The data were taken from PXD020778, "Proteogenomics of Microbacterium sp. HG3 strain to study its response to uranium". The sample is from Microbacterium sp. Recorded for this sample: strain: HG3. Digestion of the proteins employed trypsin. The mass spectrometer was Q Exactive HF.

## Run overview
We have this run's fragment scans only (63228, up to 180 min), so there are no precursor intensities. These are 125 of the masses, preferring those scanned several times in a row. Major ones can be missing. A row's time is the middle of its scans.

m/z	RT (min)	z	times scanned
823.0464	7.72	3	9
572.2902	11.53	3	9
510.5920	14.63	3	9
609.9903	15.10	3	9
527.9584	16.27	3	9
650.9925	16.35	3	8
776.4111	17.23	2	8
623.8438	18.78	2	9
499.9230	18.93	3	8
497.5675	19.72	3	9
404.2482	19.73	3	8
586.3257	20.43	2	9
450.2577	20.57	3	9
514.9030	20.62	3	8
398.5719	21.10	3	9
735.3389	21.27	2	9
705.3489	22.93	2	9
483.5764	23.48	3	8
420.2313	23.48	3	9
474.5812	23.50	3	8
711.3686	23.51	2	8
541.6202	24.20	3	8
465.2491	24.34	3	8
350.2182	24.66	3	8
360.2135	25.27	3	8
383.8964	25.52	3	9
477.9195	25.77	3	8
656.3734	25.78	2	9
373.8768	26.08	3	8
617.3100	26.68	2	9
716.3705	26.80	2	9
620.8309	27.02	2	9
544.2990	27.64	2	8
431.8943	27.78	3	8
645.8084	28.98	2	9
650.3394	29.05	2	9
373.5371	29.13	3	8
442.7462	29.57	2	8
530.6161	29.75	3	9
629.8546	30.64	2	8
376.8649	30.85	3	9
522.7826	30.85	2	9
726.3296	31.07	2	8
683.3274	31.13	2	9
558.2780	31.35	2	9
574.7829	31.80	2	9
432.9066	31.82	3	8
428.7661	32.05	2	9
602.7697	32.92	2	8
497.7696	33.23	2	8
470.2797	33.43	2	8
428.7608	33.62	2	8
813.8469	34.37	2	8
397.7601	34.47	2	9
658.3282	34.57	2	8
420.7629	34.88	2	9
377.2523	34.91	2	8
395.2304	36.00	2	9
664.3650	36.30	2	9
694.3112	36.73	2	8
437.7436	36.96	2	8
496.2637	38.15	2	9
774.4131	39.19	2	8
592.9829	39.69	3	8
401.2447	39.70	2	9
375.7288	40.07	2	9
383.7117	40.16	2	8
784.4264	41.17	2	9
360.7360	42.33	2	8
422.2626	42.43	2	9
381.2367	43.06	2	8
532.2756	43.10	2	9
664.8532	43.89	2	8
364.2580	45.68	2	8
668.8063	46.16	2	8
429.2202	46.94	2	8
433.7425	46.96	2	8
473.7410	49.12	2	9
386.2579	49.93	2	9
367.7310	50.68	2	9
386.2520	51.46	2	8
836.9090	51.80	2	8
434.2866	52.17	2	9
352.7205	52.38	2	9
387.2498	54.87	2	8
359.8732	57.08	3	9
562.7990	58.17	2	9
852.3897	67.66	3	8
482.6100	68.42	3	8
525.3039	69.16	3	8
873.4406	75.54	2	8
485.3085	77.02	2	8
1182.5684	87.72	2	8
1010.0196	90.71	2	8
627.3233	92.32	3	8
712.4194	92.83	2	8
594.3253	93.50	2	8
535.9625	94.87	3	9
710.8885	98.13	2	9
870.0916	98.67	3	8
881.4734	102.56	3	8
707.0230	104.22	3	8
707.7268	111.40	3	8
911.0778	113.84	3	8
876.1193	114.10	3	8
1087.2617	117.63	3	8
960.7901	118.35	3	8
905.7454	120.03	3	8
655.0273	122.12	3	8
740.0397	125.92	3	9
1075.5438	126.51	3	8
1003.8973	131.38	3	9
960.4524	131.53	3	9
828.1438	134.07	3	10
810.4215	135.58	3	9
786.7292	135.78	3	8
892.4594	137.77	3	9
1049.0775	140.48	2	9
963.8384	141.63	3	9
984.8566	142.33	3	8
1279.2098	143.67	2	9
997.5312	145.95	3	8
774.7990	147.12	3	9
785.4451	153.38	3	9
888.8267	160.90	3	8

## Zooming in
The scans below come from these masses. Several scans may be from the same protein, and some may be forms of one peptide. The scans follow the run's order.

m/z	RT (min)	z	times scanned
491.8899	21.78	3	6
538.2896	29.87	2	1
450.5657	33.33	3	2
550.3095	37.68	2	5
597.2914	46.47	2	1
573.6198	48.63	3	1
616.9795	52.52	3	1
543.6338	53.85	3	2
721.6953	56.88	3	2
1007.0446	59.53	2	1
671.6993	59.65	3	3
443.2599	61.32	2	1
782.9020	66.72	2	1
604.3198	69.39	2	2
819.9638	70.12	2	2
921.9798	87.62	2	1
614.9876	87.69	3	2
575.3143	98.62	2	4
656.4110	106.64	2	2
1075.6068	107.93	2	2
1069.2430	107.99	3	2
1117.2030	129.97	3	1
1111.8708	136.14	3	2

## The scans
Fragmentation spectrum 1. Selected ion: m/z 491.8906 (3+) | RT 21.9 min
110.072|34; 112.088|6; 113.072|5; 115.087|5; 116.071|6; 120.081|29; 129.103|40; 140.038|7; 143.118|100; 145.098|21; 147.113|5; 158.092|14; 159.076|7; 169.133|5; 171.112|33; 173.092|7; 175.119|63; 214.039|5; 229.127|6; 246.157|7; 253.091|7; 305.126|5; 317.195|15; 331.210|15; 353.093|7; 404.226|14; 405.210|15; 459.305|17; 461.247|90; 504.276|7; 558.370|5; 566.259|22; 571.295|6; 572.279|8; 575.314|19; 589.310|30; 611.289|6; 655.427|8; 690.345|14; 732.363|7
Peak annotations: {"y1 +R": 175.119, "y3 +TE": 405.210, "y4 +V": 504.276, "y5 +A": 575.314, "y6 +D": 690.345, "y11^2": 611.289, "b2 +HD": 253.091, "b5 +LEA": 566.259, "y1-NH3": 158.092, "Imm-H": 110.072, "Imm-R-NH3": 112.088}
Leading candidate: HDLEAM(+15.99)ADAVTER - probable

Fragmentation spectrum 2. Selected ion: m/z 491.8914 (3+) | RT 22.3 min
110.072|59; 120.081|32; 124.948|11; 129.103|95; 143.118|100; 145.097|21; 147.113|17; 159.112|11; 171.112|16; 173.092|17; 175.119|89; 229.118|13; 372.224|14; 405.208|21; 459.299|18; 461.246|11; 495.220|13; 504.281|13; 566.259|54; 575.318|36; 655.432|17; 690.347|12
Same precursor as scan 1 and at about the same time. Recurring here: scan 1's b5, y1, y3, y4, y5 and y6.
Peak annotations: {"y1 +R": 175.119, "y3 +TE": 405.208, "y4 +V": 504.281, "y5 +A": 575.318, "y6 +D": 690.347, "b4": 495.220, "b5 +A": 566.259, "int AV-CO": 143.118, "int AV": 171.112, "int DL": 229.118, "Imm-H": 110.072}
Leading candidate: HDLEAM(+15.99)ADAVTER - confident

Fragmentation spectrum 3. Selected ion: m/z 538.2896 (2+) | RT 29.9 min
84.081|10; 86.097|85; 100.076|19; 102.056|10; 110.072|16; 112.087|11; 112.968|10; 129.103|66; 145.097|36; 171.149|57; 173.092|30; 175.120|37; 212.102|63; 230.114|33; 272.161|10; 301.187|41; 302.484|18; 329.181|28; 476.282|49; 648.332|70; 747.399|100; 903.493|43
Peak annotations: {"y1 +R": 175.120, "y4 +LST": 476.282, "y6 +GD": 648.332, "y7 +V": 747.399, "y9 +GV": 903.493, "b2 +AT": 173.092, "b3 +G": 230.114, "b4 +V": 329.181, "b3-H2O": 212.102, "a2": 145.097, "a4": 301.187, "Imm-L/I": 86.097, "Imm-R-NH3": 112.087}
Leading candidate: ATGVVGDLSTR - confident

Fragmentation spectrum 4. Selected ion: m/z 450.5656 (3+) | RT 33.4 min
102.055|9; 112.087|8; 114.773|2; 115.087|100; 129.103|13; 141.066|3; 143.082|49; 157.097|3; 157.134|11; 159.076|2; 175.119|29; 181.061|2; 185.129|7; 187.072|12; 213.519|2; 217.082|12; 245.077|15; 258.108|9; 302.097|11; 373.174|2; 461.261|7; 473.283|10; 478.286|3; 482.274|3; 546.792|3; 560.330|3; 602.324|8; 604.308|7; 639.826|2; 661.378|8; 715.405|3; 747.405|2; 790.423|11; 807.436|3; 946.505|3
Peak annotations: {"y1 +R": 175.119, "y3 +FR": 478.286, "y6 +ETV": 807.436, "y8^2 +GV": 482.274, "y9^2 +E": 546.792, "y10^2 +D": 604.308, "y11^2 +A": 639.826, "b2 +AA": 143.082, "b3 +D": 258.108, "y3-NH3": 461.261, "y4-NH3": 560.330, "y5-NH3": 661.378, "y6-NH3": 790.423, "y8-NH3": 946.505, "a2": 115.087, "int GV-CO": 129.103, "int GV": 157.097, "int AD-CO": 159.076, "int AD": 187.072, "int DE-CO": 217.082, "int DE": 245.077, "int DEG": 302.097, "Imm-E": 102.055, "Imm-R-NH3": 112.087}
Leading candidate: AADEGVETVFRR - confident
Protein: Kojibiose phosphorylase (MLI01_04840, A0A4Y4B456, Microbacterium maritypicum)

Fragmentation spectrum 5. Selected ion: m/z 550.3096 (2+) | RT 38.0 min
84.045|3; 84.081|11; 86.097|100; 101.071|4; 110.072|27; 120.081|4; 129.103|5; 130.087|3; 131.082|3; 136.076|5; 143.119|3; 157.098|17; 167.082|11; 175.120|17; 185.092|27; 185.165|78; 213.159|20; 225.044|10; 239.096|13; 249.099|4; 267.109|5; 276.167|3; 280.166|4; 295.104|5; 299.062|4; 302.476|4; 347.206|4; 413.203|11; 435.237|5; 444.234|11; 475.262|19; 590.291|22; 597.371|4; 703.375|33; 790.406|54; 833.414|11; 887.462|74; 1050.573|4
Peak annotations: {"y1 +R": 175.120, "y2 +T": 276.167, "y3 +A": 347.206, "y4 +Q": 475.262, "y5 +D": 590.291, "y6 +L": 703.375, "y7 +S": 790.406, "y8 +P": 887.462, "y8^2": 444.234, "b2 +VI": 213.159, "a2": 185.165, "int PS-CO": 157.098, "int PS-H2O": 167.082, "int PS": 185.092, "int PSLD": 413.203, "Imm-Q-NH3": 84.045, "Imm-L/I": 86.097, "Imm-Q": 101.071}
Leading candidate: VIPSLDQATR - confident

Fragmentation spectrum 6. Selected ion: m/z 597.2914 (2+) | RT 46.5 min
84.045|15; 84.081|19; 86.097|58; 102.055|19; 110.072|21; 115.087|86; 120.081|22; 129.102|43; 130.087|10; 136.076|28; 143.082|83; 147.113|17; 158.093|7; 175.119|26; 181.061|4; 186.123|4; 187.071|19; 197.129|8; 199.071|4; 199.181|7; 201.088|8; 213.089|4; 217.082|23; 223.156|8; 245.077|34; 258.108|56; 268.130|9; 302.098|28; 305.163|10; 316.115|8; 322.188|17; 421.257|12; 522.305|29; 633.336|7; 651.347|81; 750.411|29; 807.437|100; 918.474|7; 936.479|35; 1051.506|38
Relative to scan 4, the neutral mass is about 156.11 Da lighter. Shared peaks include that scan's b2, b3 and y1. Moved by the same mass: that scan's y3 to 322.188 (y2 here).
Peak annotations: {"y1 +R": 175.119, "y2 +F": 322.188, "y3 +V": 421.257, "y4 +T": 522.305, "y5 +E": 651.347, "y6 +V": 750.411, "y7 +G": 807.437, "y8 +E": 936.479, "y9 +D": 1051.506, "b2 +AA": 143.082, "b3 +D": 258.108, "y1-NH3": 158.093, "y2-NH3": 305.163, "y5-H2O": 633.336, "y8-H2O": 918.474, "a2": 115.087, "int AD": 187.071, "int DE-CO": 217.082, "int DE": 245.077, "int DEG": 302.098, "int ADE": 316.115, "Imm-E-H2O": 84.045, "Imm-E": 102.055, "Imm-F": 120.081}
Leading candidate: AADEGVETVFR - confident
Protein: Kojibiose phosphorylase (MLI01_04840, A0A4Y4B456, Microbacterium maritypicum)

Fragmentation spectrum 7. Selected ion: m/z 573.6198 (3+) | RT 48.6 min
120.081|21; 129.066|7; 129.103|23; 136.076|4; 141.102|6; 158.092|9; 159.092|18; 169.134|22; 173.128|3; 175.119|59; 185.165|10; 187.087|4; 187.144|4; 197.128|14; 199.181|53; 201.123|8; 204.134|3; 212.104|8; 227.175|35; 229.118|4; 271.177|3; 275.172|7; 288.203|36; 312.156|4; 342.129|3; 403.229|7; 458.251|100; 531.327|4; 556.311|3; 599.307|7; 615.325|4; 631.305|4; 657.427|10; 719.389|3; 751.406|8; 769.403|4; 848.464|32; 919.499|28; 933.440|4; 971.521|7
Peak annotations: {"y1 +R": 175.119, "y3 +PW": 458.251, "y6 +PVD": 769.403, "b10^2": 631.305, "y1-NH3": 158.092, "b2-CH4SO": 197.128, "b3-CH4SO": 312.156, "b7-NH3": 933.440, "Imm-F": 120.081, "Imm-W": 159.092}
Leading candidate: M(+15.99)IDRDRFPVDPWR - probable
Protein: Kojibiose phosphorylase (MLI01_04840, A0A4Y4B456, Microbacterium maritypicum)

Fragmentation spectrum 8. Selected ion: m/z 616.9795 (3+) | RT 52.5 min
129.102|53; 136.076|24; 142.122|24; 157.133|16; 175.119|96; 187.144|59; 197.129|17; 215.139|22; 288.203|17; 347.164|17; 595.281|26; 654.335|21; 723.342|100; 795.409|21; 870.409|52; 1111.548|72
Peak annotations: {"y1 +R": 175.119, "y4 +EYQ": 595.281, "y6 +GA": 723.342, "y7 +F": 870.409, "y10 +GLA": 1111.548, "b2 +LT": 215.139, "b2-H2O": 197.129, "a2": 187.144, "Imm-Y": 136.076}
Leading candidate: LTTADHVGLAFGAEYQR - probable

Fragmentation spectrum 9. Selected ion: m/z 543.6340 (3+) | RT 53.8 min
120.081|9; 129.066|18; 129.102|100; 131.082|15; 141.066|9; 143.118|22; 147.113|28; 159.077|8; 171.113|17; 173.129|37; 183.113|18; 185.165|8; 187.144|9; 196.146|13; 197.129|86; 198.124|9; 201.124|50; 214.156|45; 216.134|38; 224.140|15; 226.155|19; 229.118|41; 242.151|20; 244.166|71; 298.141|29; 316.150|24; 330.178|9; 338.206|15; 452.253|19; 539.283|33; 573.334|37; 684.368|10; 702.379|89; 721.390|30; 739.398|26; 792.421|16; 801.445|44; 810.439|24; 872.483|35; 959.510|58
Peak annotations: {"y1 +K": 147.113, "y2 +P": 244.166, "y5 +NSK": 573.334, "y6 +E": 702.379, "y7 +V": 801.445, "y8 +A": 872.483, "y9 +S": 959.510, "b2 +QL": 242.151, "y1-H2O": 129.102, "y2-H2O": 226.155, "y6-H2O": 684.368, "b2-H2O": 224.140, "b3-NH3": 338.206, "b4-H2O": 452.253, "b5-H2O": 539.283, "b7-H2O": 739.398, "b8-H2O": 810.439, "a2": 214.156, "int SA-CO": 131.082, "int SA-H2O": 141.066, "int AV-CO": 143.118, "int SA": 159.077, "int AV": 171.113, "int SL-CO": 173.129, "int SL-H2O": 183.113, "int SK-H2O": 198.124, "int SL": 201.124, "int SK": 216.134, "int LD": 229.118, "int LDS-H2O": 298.141, "int LDS": 316.150, "int NSK": 330.178}
Leading candidate: QLLDSLSAVENSKPK - confident
Protein: DUF58 domain-containing protein (F6W70_12115, A0AAD3ZY18, Microbacterium maritypicum)

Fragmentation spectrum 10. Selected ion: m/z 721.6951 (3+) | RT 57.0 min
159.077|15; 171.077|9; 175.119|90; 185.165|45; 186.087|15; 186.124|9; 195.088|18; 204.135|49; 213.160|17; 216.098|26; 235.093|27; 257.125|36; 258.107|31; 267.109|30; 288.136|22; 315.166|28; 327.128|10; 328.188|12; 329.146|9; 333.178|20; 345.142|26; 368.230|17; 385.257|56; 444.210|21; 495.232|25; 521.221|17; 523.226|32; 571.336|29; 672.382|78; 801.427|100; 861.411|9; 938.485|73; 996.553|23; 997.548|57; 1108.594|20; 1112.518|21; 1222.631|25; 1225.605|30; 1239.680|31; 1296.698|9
Peak annotations: {"y1 +R": 175.119, "y3 +PI": 385.257, "y4 +W": 571.336, "y5 +T": 672.382, "y6 +E": 801.427, "y7 +H": 938.485, "y9 +GL": 1108.594, "y10 +N": 1222.631, "b3 +GAQ": 257.125, "b5 +EH": 523.226, "b11": 1112.518, "b12 +L": 1225.605, "y3-NH3": 368.230, "a5": 495.232, "int GT": 159.077, "int HG": 195.088, "int QE": 258.107, "int EH": 267.109, "int TW": 288.136, "int AQE": 329.146}
Leading candidate: GAQEHGTFINGLHETWPIR - confident
Protein: Kojibiose phosphorylase (MLI01_04840, A0A4Y4B456, Microbacterium maritypicum)

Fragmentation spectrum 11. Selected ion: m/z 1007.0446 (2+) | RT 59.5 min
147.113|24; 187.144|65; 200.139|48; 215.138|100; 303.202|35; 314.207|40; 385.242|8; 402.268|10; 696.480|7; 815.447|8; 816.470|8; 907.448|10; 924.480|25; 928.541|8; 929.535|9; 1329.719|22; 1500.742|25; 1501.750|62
Peak annotations: {"y1 +K": 147.113, "y3 +GV": 303.202, "y4 +V": 402.268, "y8": 815.447, "y9 +L": 928.541, "y15": 1500.742, "b2 +TI": 215.138, "b3 +V": 314.207, "b4 +A": 385.242, "a2": 187.144, "int AK": 200.139}
Leading candidate: TIVAKGDGDEVLANDLVGVK - probable

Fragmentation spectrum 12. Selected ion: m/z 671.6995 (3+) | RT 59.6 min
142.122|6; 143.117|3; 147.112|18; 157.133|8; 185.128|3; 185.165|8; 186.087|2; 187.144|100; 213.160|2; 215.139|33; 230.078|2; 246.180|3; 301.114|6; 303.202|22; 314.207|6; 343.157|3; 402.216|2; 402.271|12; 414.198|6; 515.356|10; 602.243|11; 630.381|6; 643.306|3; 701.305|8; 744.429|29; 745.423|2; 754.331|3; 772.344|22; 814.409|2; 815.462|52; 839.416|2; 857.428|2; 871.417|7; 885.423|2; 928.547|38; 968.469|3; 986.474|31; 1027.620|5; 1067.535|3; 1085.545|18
Same neutral mass as scan 11, in a different charge state and at about the same time. Recurring here: scan 11's b2, b3, y1, y3, y4, y8 and y9.
Peak annotations: {"y1 +K": 147.112, "y2 +V": 246.180, "y3 +G": 303.202, "y4 +V": 402.271, "y5 +L": 515.356, "y6 +D": 630.381, "y7 +N": 744.429, "y8 +A": 815.462, "y9 +L": 928.547, "y10 +V": 1027.620, "b2 +TI": 215.139, "b3 +V": 314.207, "b9": 857.428, "b10 +E": 986.474, "b11 +V": 1085.545, "b9-H2O": 839.416, "b10-H2O": 968.469, "b11-H2O": 1067.535, "a2": 187.144, "int LA-CO": 157.133, "int LA": 185.128, "int IV-CO": 185.165, "int AN": 186.087, "int IV": 213.160, "int ND": 230.078, "int AND": 301.114, "int LAND": 414.198}
Leading candidate: TIVAKGDGDEVLANDLVGVK - confident

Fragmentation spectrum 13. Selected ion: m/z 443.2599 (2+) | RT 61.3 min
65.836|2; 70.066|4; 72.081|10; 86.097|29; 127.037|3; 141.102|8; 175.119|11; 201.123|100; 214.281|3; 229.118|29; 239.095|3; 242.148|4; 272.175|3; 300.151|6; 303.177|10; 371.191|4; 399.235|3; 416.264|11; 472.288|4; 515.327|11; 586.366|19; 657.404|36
Peak annotations: {"y1 +R": 175.119, "y3 +GA": 303.177, "y4 +I": 416.264, "y5 +V": 515.327, "y6 +A": 586.366, "y7 +A": 657.404, "b2 +DI": 229.118, "b3 +A": 300.151, "b4 +A": 371.191, "y4-NH3": 399.235, "a2": 201.123, "int AAV": 242.148, "Imm-V": 72.081, "Imm-L/I": 86.097}
Leading candidate: DIAAVIGAR - possible; or DIAAVLGAR - possible
These differ only by I and L, which have the same mass.
Protein: DUF58 domain-containing protein (F6W70_12115, A0AAD3ZY18, Microbacterium maritypicum)

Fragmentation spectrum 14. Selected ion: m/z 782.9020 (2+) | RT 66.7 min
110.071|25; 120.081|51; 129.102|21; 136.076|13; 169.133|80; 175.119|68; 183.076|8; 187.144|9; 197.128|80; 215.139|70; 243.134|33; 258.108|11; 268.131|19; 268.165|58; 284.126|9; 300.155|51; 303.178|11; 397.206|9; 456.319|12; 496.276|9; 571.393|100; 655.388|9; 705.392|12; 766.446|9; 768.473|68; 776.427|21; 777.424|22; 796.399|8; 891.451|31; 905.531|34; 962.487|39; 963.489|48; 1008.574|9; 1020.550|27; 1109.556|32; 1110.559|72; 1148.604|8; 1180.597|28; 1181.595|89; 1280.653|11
Peak annotations: {"y1 +R": 175.119, "y7": 705.392, "y8 +A": 776.427, "y9 +D": 891.451, "y10 +A": 962.487, "y11 +F": 1109.556, "y12 +A": 1180.597, "b3-H2O": 268.131, "int ADA": 258.108, "int PVA": 268.165, "Imm-F": 120.081}
Leading candidate: TSPVAFADASAALSTR - probable

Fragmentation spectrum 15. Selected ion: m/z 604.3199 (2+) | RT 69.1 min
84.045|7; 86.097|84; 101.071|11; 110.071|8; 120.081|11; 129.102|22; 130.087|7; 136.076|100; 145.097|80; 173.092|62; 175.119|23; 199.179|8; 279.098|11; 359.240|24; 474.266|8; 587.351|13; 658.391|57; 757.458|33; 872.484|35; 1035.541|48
Peak annotations: {"y1 +R": 175.119, "y3 +LA": 359.240, "y4 +D": 474.266, "y5 +L": 587.351, "y6 +A": 658.391, "y7 +V": 757.458, "y8 +D": 872.484, "y9 +Y": 1035.541, "b2 +TA": 173.092, "a2": 145.097, "int YD": 279.098, "Imm-L/I": 86.097, "Imm-Y": 136.076}
Leading candidate: TAYDVALDLAR - confident
Protein: DUF58 domain-containing protein (F6W70_12115, A0AAD3ZY18, Microbacterium maritypicum)

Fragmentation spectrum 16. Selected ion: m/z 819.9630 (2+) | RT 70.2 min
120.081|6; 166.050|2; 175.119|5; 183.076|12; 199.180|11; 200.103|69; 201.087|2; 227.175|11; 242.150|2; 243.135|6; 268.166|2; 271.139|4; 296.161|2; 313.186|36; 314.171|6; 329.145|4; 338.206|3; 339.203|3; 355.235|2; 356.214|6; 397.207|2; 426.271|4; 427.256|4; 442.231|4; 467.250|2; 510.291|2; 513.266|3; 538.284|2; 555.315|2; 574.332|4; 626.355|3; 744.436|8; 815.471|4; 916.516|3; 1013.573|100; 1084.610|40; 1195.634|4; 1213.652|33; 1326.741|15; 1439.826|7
Peak annotations: {"y1 +R": 175.119, "y5": 574.332, "y7 +GL": 744.436, "y8 +A": 815.471, "y9 +T": 916.516, "y10 +P": 1013.573, "y11 +A": 1084.610, "y12 +E": 1213.652, "y13 +L": 1326.741, "y14 +L": 1439.826, "b2 +AQ": 200.103, "b3 +L": 313.186, "b4 +L": 426.271, "b5 +E": 555.315, "b6 +A": 626.355, "y12-H2O": 1195.634, "b2-NH3": 183.076, "b3-NH3": 296.161, "b5-NH3": 538.284, "int LL-CO": 199.180, "int EA": 201.087, "int LL": 227.175, "int QL": 242.150, "int LE": 243.135, "int LEA": 314.171, "int QLL": 355.235, "int LLEA": 427.256}
Leading candidate: AQLLEAPTAGLSAQLR - confident

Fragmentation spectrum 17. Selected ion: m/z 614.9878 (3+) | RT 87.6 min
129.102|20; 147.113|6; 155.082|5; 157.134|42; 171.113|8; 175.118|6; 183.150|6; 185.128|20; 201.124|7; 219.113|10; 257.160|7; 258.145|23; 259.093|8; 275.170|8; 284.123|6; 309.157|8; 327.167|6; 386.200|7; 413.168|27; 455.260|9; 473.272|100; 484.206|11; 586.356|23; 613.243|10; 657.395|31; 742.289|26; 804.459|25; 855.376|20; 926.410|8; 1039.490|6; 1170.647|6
Peak annotations: {"y1 +K": 147.113, "y2 +Q": 275.170, "y4 +PT": 473.272, "y5 +I": 586.356, "y6 +A": 657.395, "y7 +F": 804.459, "b2 +LA": 185.128, "b9": 926.410, "b10 +L": 1039.490, "y1-H2O": 129.102, "y2-H2O": 257.160, "y2-NH3": 258.145, "y4-H2O": 455.260, "a2": 157.134, "int PG": 155.082, "int FA": 219.113, "int EE": 259.093, "int PGE": 284.123, "int PTQ-H2O": 309.157, "int PTQ": 327.167, "int PGEE": 413.168, "int PGEEA": 484.206, "int PGEEAE": 613.243}
Leading candidate: LAPGEEAEELFAIPTQK - confident
Protein: DUF58 domain-containing protein (F6W70_12115, A0AAD3ZY18, Microbacterium maritypicum)

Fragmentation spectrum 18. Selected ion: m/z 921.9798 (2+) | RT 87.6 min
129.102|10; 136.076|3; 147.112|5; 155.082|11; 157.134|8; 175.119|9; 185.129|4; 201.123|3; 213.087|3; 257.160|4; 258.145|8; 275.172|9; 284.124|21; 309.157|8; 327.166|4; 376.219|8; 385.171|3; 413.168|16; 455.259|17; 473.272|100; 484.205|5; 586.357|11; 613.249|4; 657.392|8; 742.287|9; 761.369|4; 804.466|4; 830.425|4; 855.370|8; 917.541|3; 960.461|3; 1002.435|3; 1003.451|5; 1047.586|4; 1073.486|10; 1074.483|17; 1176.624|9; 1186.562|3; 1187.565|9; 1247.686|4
Same neutral mass as scan 17, at another charge and at about the same time. The peaks in common include that scan's b2, y1, y2, y4, y5, y6 and y7.
Peak annotations: {"y1 +K": 147.112, "y2 +Q": 275.172, "y3 +T": 376.219, "y4 +P": 473.272, "y5 +I": 586.357, "y6 +A": 657.392, "y7 +F": 804.466, "y8 +L": 917.541, "b2 +LA": 185.129, "b11": 1186.562, "y1-H2O": 129.102, "y2-H2O": 257.160, "y2-NH3": 258.145, "y4-H2O": 455.259, "a2": 157.134, "int PG": 155.082, "int PGE": 284.124, "int PTQ-H2O": 309.157, "int PTQ": 327.166, "int PGEE": 413.168, "int PGEEA": 484.205, "int PGEEAE": 613.249}
Leading candidate: LAPGEEAEELFAIPTQK - confident
Protein: DUF58 domain-containing protein (F6W70_12115, A0AAD3ZY18, Microbacterium maritypicum)

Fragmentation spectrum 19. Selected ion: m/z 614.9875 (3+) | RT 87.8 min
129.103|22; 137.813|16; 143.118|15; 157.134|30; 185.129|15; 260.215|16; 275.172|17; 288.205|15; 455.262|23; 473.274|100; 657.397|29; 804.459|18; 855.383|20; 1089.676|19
The same precursor as scan 17 and at about the same time. The peaks in common include that scan's b2, y2, y4, y6 and y7.
Peak annotations: {"y2 +QK": 275.172, "y4 +PT": 473.274, "y6 +AI": 657.397, "y7 +F": 804.459, "b2 +LA": 185.129, "y1-H2O": 129.103, "y4-H2O": 455.262, "a2": 157.134}
Leading candidate: LAPGEEAEELFAIPTQK - probable
Protein: DUF58 domain-containing protein (F6W70_12115, A0AAD3ZY18, Microbacterium maritypicum)

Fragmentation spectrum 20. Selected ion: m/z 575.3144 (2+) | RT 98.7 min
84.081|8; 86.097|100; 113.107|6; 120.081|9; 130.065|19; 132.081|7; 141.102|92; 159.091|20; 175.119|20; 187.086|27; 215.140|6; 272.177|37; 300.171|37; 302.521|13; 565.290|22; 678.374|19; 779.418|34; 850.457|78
Peak annotations: {"y1 +R": 175.119, "y4 +GFW": 565.290, "y5 +L": 678.374, "y6 +T": 779.418, "y7 +A": 850.457, "b2 +LW": 300.171, "a2": 272.177, "int TL": 215.140, "Imm-L/I": 86.097, "Imm-F": 120.081, "Imm-W": 159.091}
Leading candidate: LWATLGFWR - confident
Protein: Kojibiose phosphorylase (MLI01_04840, A0A4Y4B456, Microbacterium maritypicum)

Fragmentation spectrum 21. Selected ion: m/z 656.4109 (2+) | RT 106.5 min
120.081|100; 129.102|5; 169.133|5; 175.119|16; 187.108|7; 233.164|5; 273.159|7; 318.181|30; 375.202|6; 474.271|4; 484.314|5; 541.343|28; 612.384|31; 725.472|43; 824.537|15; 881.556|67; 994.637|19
Peak annotations: {"y1 +R": 175.119, "y5": 541.343, "y6 +A": 612.384, "y7 +L": 725.472, "y8 +V": 824.537, "y9 +G": 881.556, "y10 +L": 994.637, "b3 +IGF": 318.181, "int GFLG": 375.202, "Imm-F": 120.081}
Leading candidate: IGFLGVLAGPLVR - confident
Protein: Lipoyl synthase (lipA, A0AAD3X4S4, Microbacterium maritypicum)

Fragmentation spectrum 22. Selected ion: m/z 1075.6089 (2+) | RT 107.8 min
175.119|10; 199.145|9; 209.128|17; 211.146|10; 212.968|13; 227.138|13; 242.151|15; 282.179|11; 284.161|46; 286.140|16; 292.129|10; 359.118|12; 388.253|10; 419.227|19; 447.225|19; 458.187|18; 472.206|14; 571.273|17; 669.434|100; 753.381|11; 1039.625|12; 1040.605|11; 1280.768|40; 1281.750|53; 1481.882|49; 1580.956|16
Peak annotations: {"y3 +LQK": 388.253, "y6 +PLA": 669.434, "y9 +EQI": 1039.625, "y12 +GAL": 1280.768, "b3 +IGD": 286.140, "b5 +AD": 472.206, "b6 +V": 571.273, "b8-H2O": 753.381, "int GAL": 242.151}
Leading candidate: IGDADVVTVGALEQIPLALQK - probable
Protein: DUF58 domain-containing protein (F6W70_12115, A0AAD3ZY18, Microbacterium maritypicum)

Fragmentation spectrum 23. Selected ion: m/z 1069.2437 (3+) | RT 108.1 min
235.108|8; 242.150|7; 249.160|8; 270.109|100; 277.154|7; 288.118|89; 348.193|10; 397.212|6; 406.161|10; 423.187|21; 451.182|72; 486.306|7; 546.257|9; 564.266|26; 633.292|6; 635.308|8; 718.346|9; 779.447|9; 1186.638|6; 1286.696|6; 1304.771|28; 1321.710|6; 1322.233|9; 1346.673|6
Peak annotations: {"y4": 486.306, "y12": 1304.771, "y25^2": 1321.710, "b3 +DTA": 288.118, "b4 +Y": 451.182, "b5 +I": 564.266, "b6 +A": 635.308, "y7-NH3": 779.447, "b3-H2O": 270.109, "b5-H2O": 546.257, "b7-H2O": 718.346, "a4": 423.187, "int AY": 235.108, "int YI-CO": 249.160, "int YI": 277.154, "int AYI": 348.193}
Leading candidate: DTAYIATVEDEVVVPLADQGPLIPGRPTLR - possible

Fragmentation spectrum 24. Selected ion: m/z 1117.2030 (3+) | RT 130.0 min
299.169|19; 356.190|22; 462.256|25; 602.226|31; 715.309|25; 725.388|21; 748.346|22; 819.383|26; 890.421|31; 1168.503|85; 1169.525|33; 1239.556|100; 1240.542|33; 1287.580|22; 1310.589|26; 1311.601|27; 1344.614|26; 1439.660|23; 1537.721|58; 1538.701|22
Peak annotations: {"y4": 462.256, "y7 +NGD": 748.346, "y8 +A": 819.383, "y9 +A": 890.421, "y11 +YD": 1168.503, "y12 +A": 1239.556, "y13 +A": 1310.589, "y15 +VQ": 1537.721, "b13": 1287.580, "b14 +G": 1344.614, "b7-H2O": 602.226, "b8-H2O": 715.309, "b15-H2O": 1439.660, "int AQV": 299.169, "int GAQV": 356.190, "y13 isotope": 1311.601}
Leading candidate: DGTM(+15.99)AGAITQDPIGIGAQVVQAAYDAANGDSVEK - probable

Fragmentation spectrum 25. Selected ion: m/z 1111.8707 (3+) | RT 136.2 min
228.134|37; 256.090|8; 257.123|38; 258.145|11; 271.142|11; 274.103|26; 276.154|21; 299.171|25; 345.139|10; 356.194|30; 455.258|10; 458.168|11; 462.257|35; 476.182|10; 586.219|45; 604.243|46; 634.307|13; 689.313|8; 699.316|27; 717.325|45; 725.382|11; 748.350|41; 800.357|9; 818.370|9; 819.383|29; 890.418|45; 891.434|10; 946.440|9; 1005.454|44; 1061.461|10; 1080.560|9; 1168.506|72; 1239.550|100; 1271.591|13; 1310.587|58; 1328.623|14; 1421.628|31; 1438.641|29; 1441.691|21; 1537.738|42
Compared with scan 24, this peptide measures about 16.00 Da lighter. The peaks in common include that scan's y4, y7, y8, y9, y11, y12, y13 and y15. Shifted by that mass: scan 24's b13 to 1271.591, b14 to 1328.623.
Peak annotations: {"y2 +EK": 276.154, "y4 +SV": 462.257, "y6 +GD": 634.307, "y7 +N": 748.350, "y8 +A": 819.383, "y9 +A": 890.418, "y10 +D": 1005.454, "y11 +Y": 1168.506, "y12 +A": 1239.550, "y13 +A": 1310.587, "y14 +Q": 1438.641, "y15 +V": 1537.738, "b3 +DGT": 274.103, "b5 +MA": 476.182, "b7 +GA": 604.243, "b8 +I": 717.325, "b9 +T": 818.370, "b10 +Q": 946.440, "b11 +D": 1061.461, "b13 +PI": 1271.591, "b14 +G": 1328.623, "b15 +I": 1441.691, "y2-H2O": 258.145, "y14-NH3": 1421.628, "b3-H2O": 256.090, "b5-H2O": 458.168, "b7-H2O": 586.219, "b8-H2O": 699.316, "b9-H2O": 800.357, "int QV": 228.134, "int GAQ": 257.123, "int QAA": 271.142, "int AQV": 299.171, "int TQD": 345.139, "int GAQV": 356.194, "int QVVQ": 455.258}
Leading candidate: DGTMAGAITQDPIGIGAQVVQAAYDAANGDSVEK - confident

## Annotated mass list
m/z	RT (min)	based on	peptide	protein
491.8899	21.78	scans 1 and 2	HDLEAM(+15.99)ADAVTER	-
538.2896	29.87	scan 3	ATGVVGDLSTR	-
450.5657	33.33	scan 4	AADEGVETVFRR	Kojibiose phosphorylase (A0A4Y4B456)
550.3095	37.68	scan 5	VIPSLDQATR	-
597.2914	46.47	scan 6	AADEGVETVFR	Kojibiose phosphorylase (A0A4Y4B456)
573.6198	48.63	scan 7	M(+15.99)IDRDRFPVDPWR	Kojibiose phosphorylase (A0A4Y4B456)
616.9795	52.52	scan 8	LTTADHVGLAFGAEYQR	-
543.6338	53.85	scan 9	QLLDSLSAVENSKPK	DUF58 domain-containing protein (A0AAD3ZY18)
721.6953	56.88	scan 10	GAQEHGTFINGLHETWPIR	Kojibiose phosphorylase (A0A4Y4B456)
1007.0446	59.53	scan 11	TIVAKGDGDEVLANDLVGVK	-
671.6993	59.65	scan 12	TIVAKGDGDEVLANDLVGVK	-
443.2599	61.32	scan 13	DIAAVIGAR (I or L uncertain)	DUF58 domain-containing protein (A0AAD3ZY18)
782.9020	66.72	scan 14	TSPVAFADASAALSTR	-
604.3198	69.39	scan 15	TAYDVALDLAR	DUF58 domain-containing protein (A0AAD3ZY18)
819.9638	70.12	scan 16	AQLLEAPTAGLSAQLR	-
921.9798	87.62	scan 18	LAPGEEAEELFAIPTQK	DUF58 domain-containing protein (A0AAD3ZY18)
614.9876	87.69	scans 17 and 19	LAPGEEAEELFAIPTQK	DUF58 domain-containing protein (A0AAD3ZY18)
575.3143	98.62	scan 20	LWATLGFWR	Kojibiose phosphorylase (A0A4Y4B456)
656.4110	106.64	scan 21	IGFLGVLAGPLVR	lipA
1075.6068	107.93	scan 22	IGDADVVTVGALEQIPLALQK	DUF58 domain-containing protein (A0AAD3ZY18)
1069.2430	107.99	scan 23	DTAYIATVEDEVVVPLADQGPLIPGRPTLR (uncertain)	-
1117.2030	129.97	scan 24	DGTM(+15.99)AGAITQDPIGIGAQVVQAAYDAANGDSVEK	-
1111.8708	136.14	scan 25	DGTMAGAITQDPIGIGAQVVQAAYDAANGDSVEK	-

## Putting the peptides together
- Scans 4, 6, 7, 10 and 20: 5 peptides of Kojibiose phosphorylase (MLI01_04840, A0A4Y4B456, Microbacterium maritypicum). These scans cover residues 1-13, 47-65, 299-310 and 475-483 of its 834 residues.
- Scans 9, 13, 15, 17, 18, 19 and 22: 5 peptides of DUF58 domain-containing protein (F6W70_12115, A0AAD3ZY18, Microbacterium maritypicum). These scans cover residues 21-29, 89-99, 143-159, 319-333 and 397-417 of its 420 residues.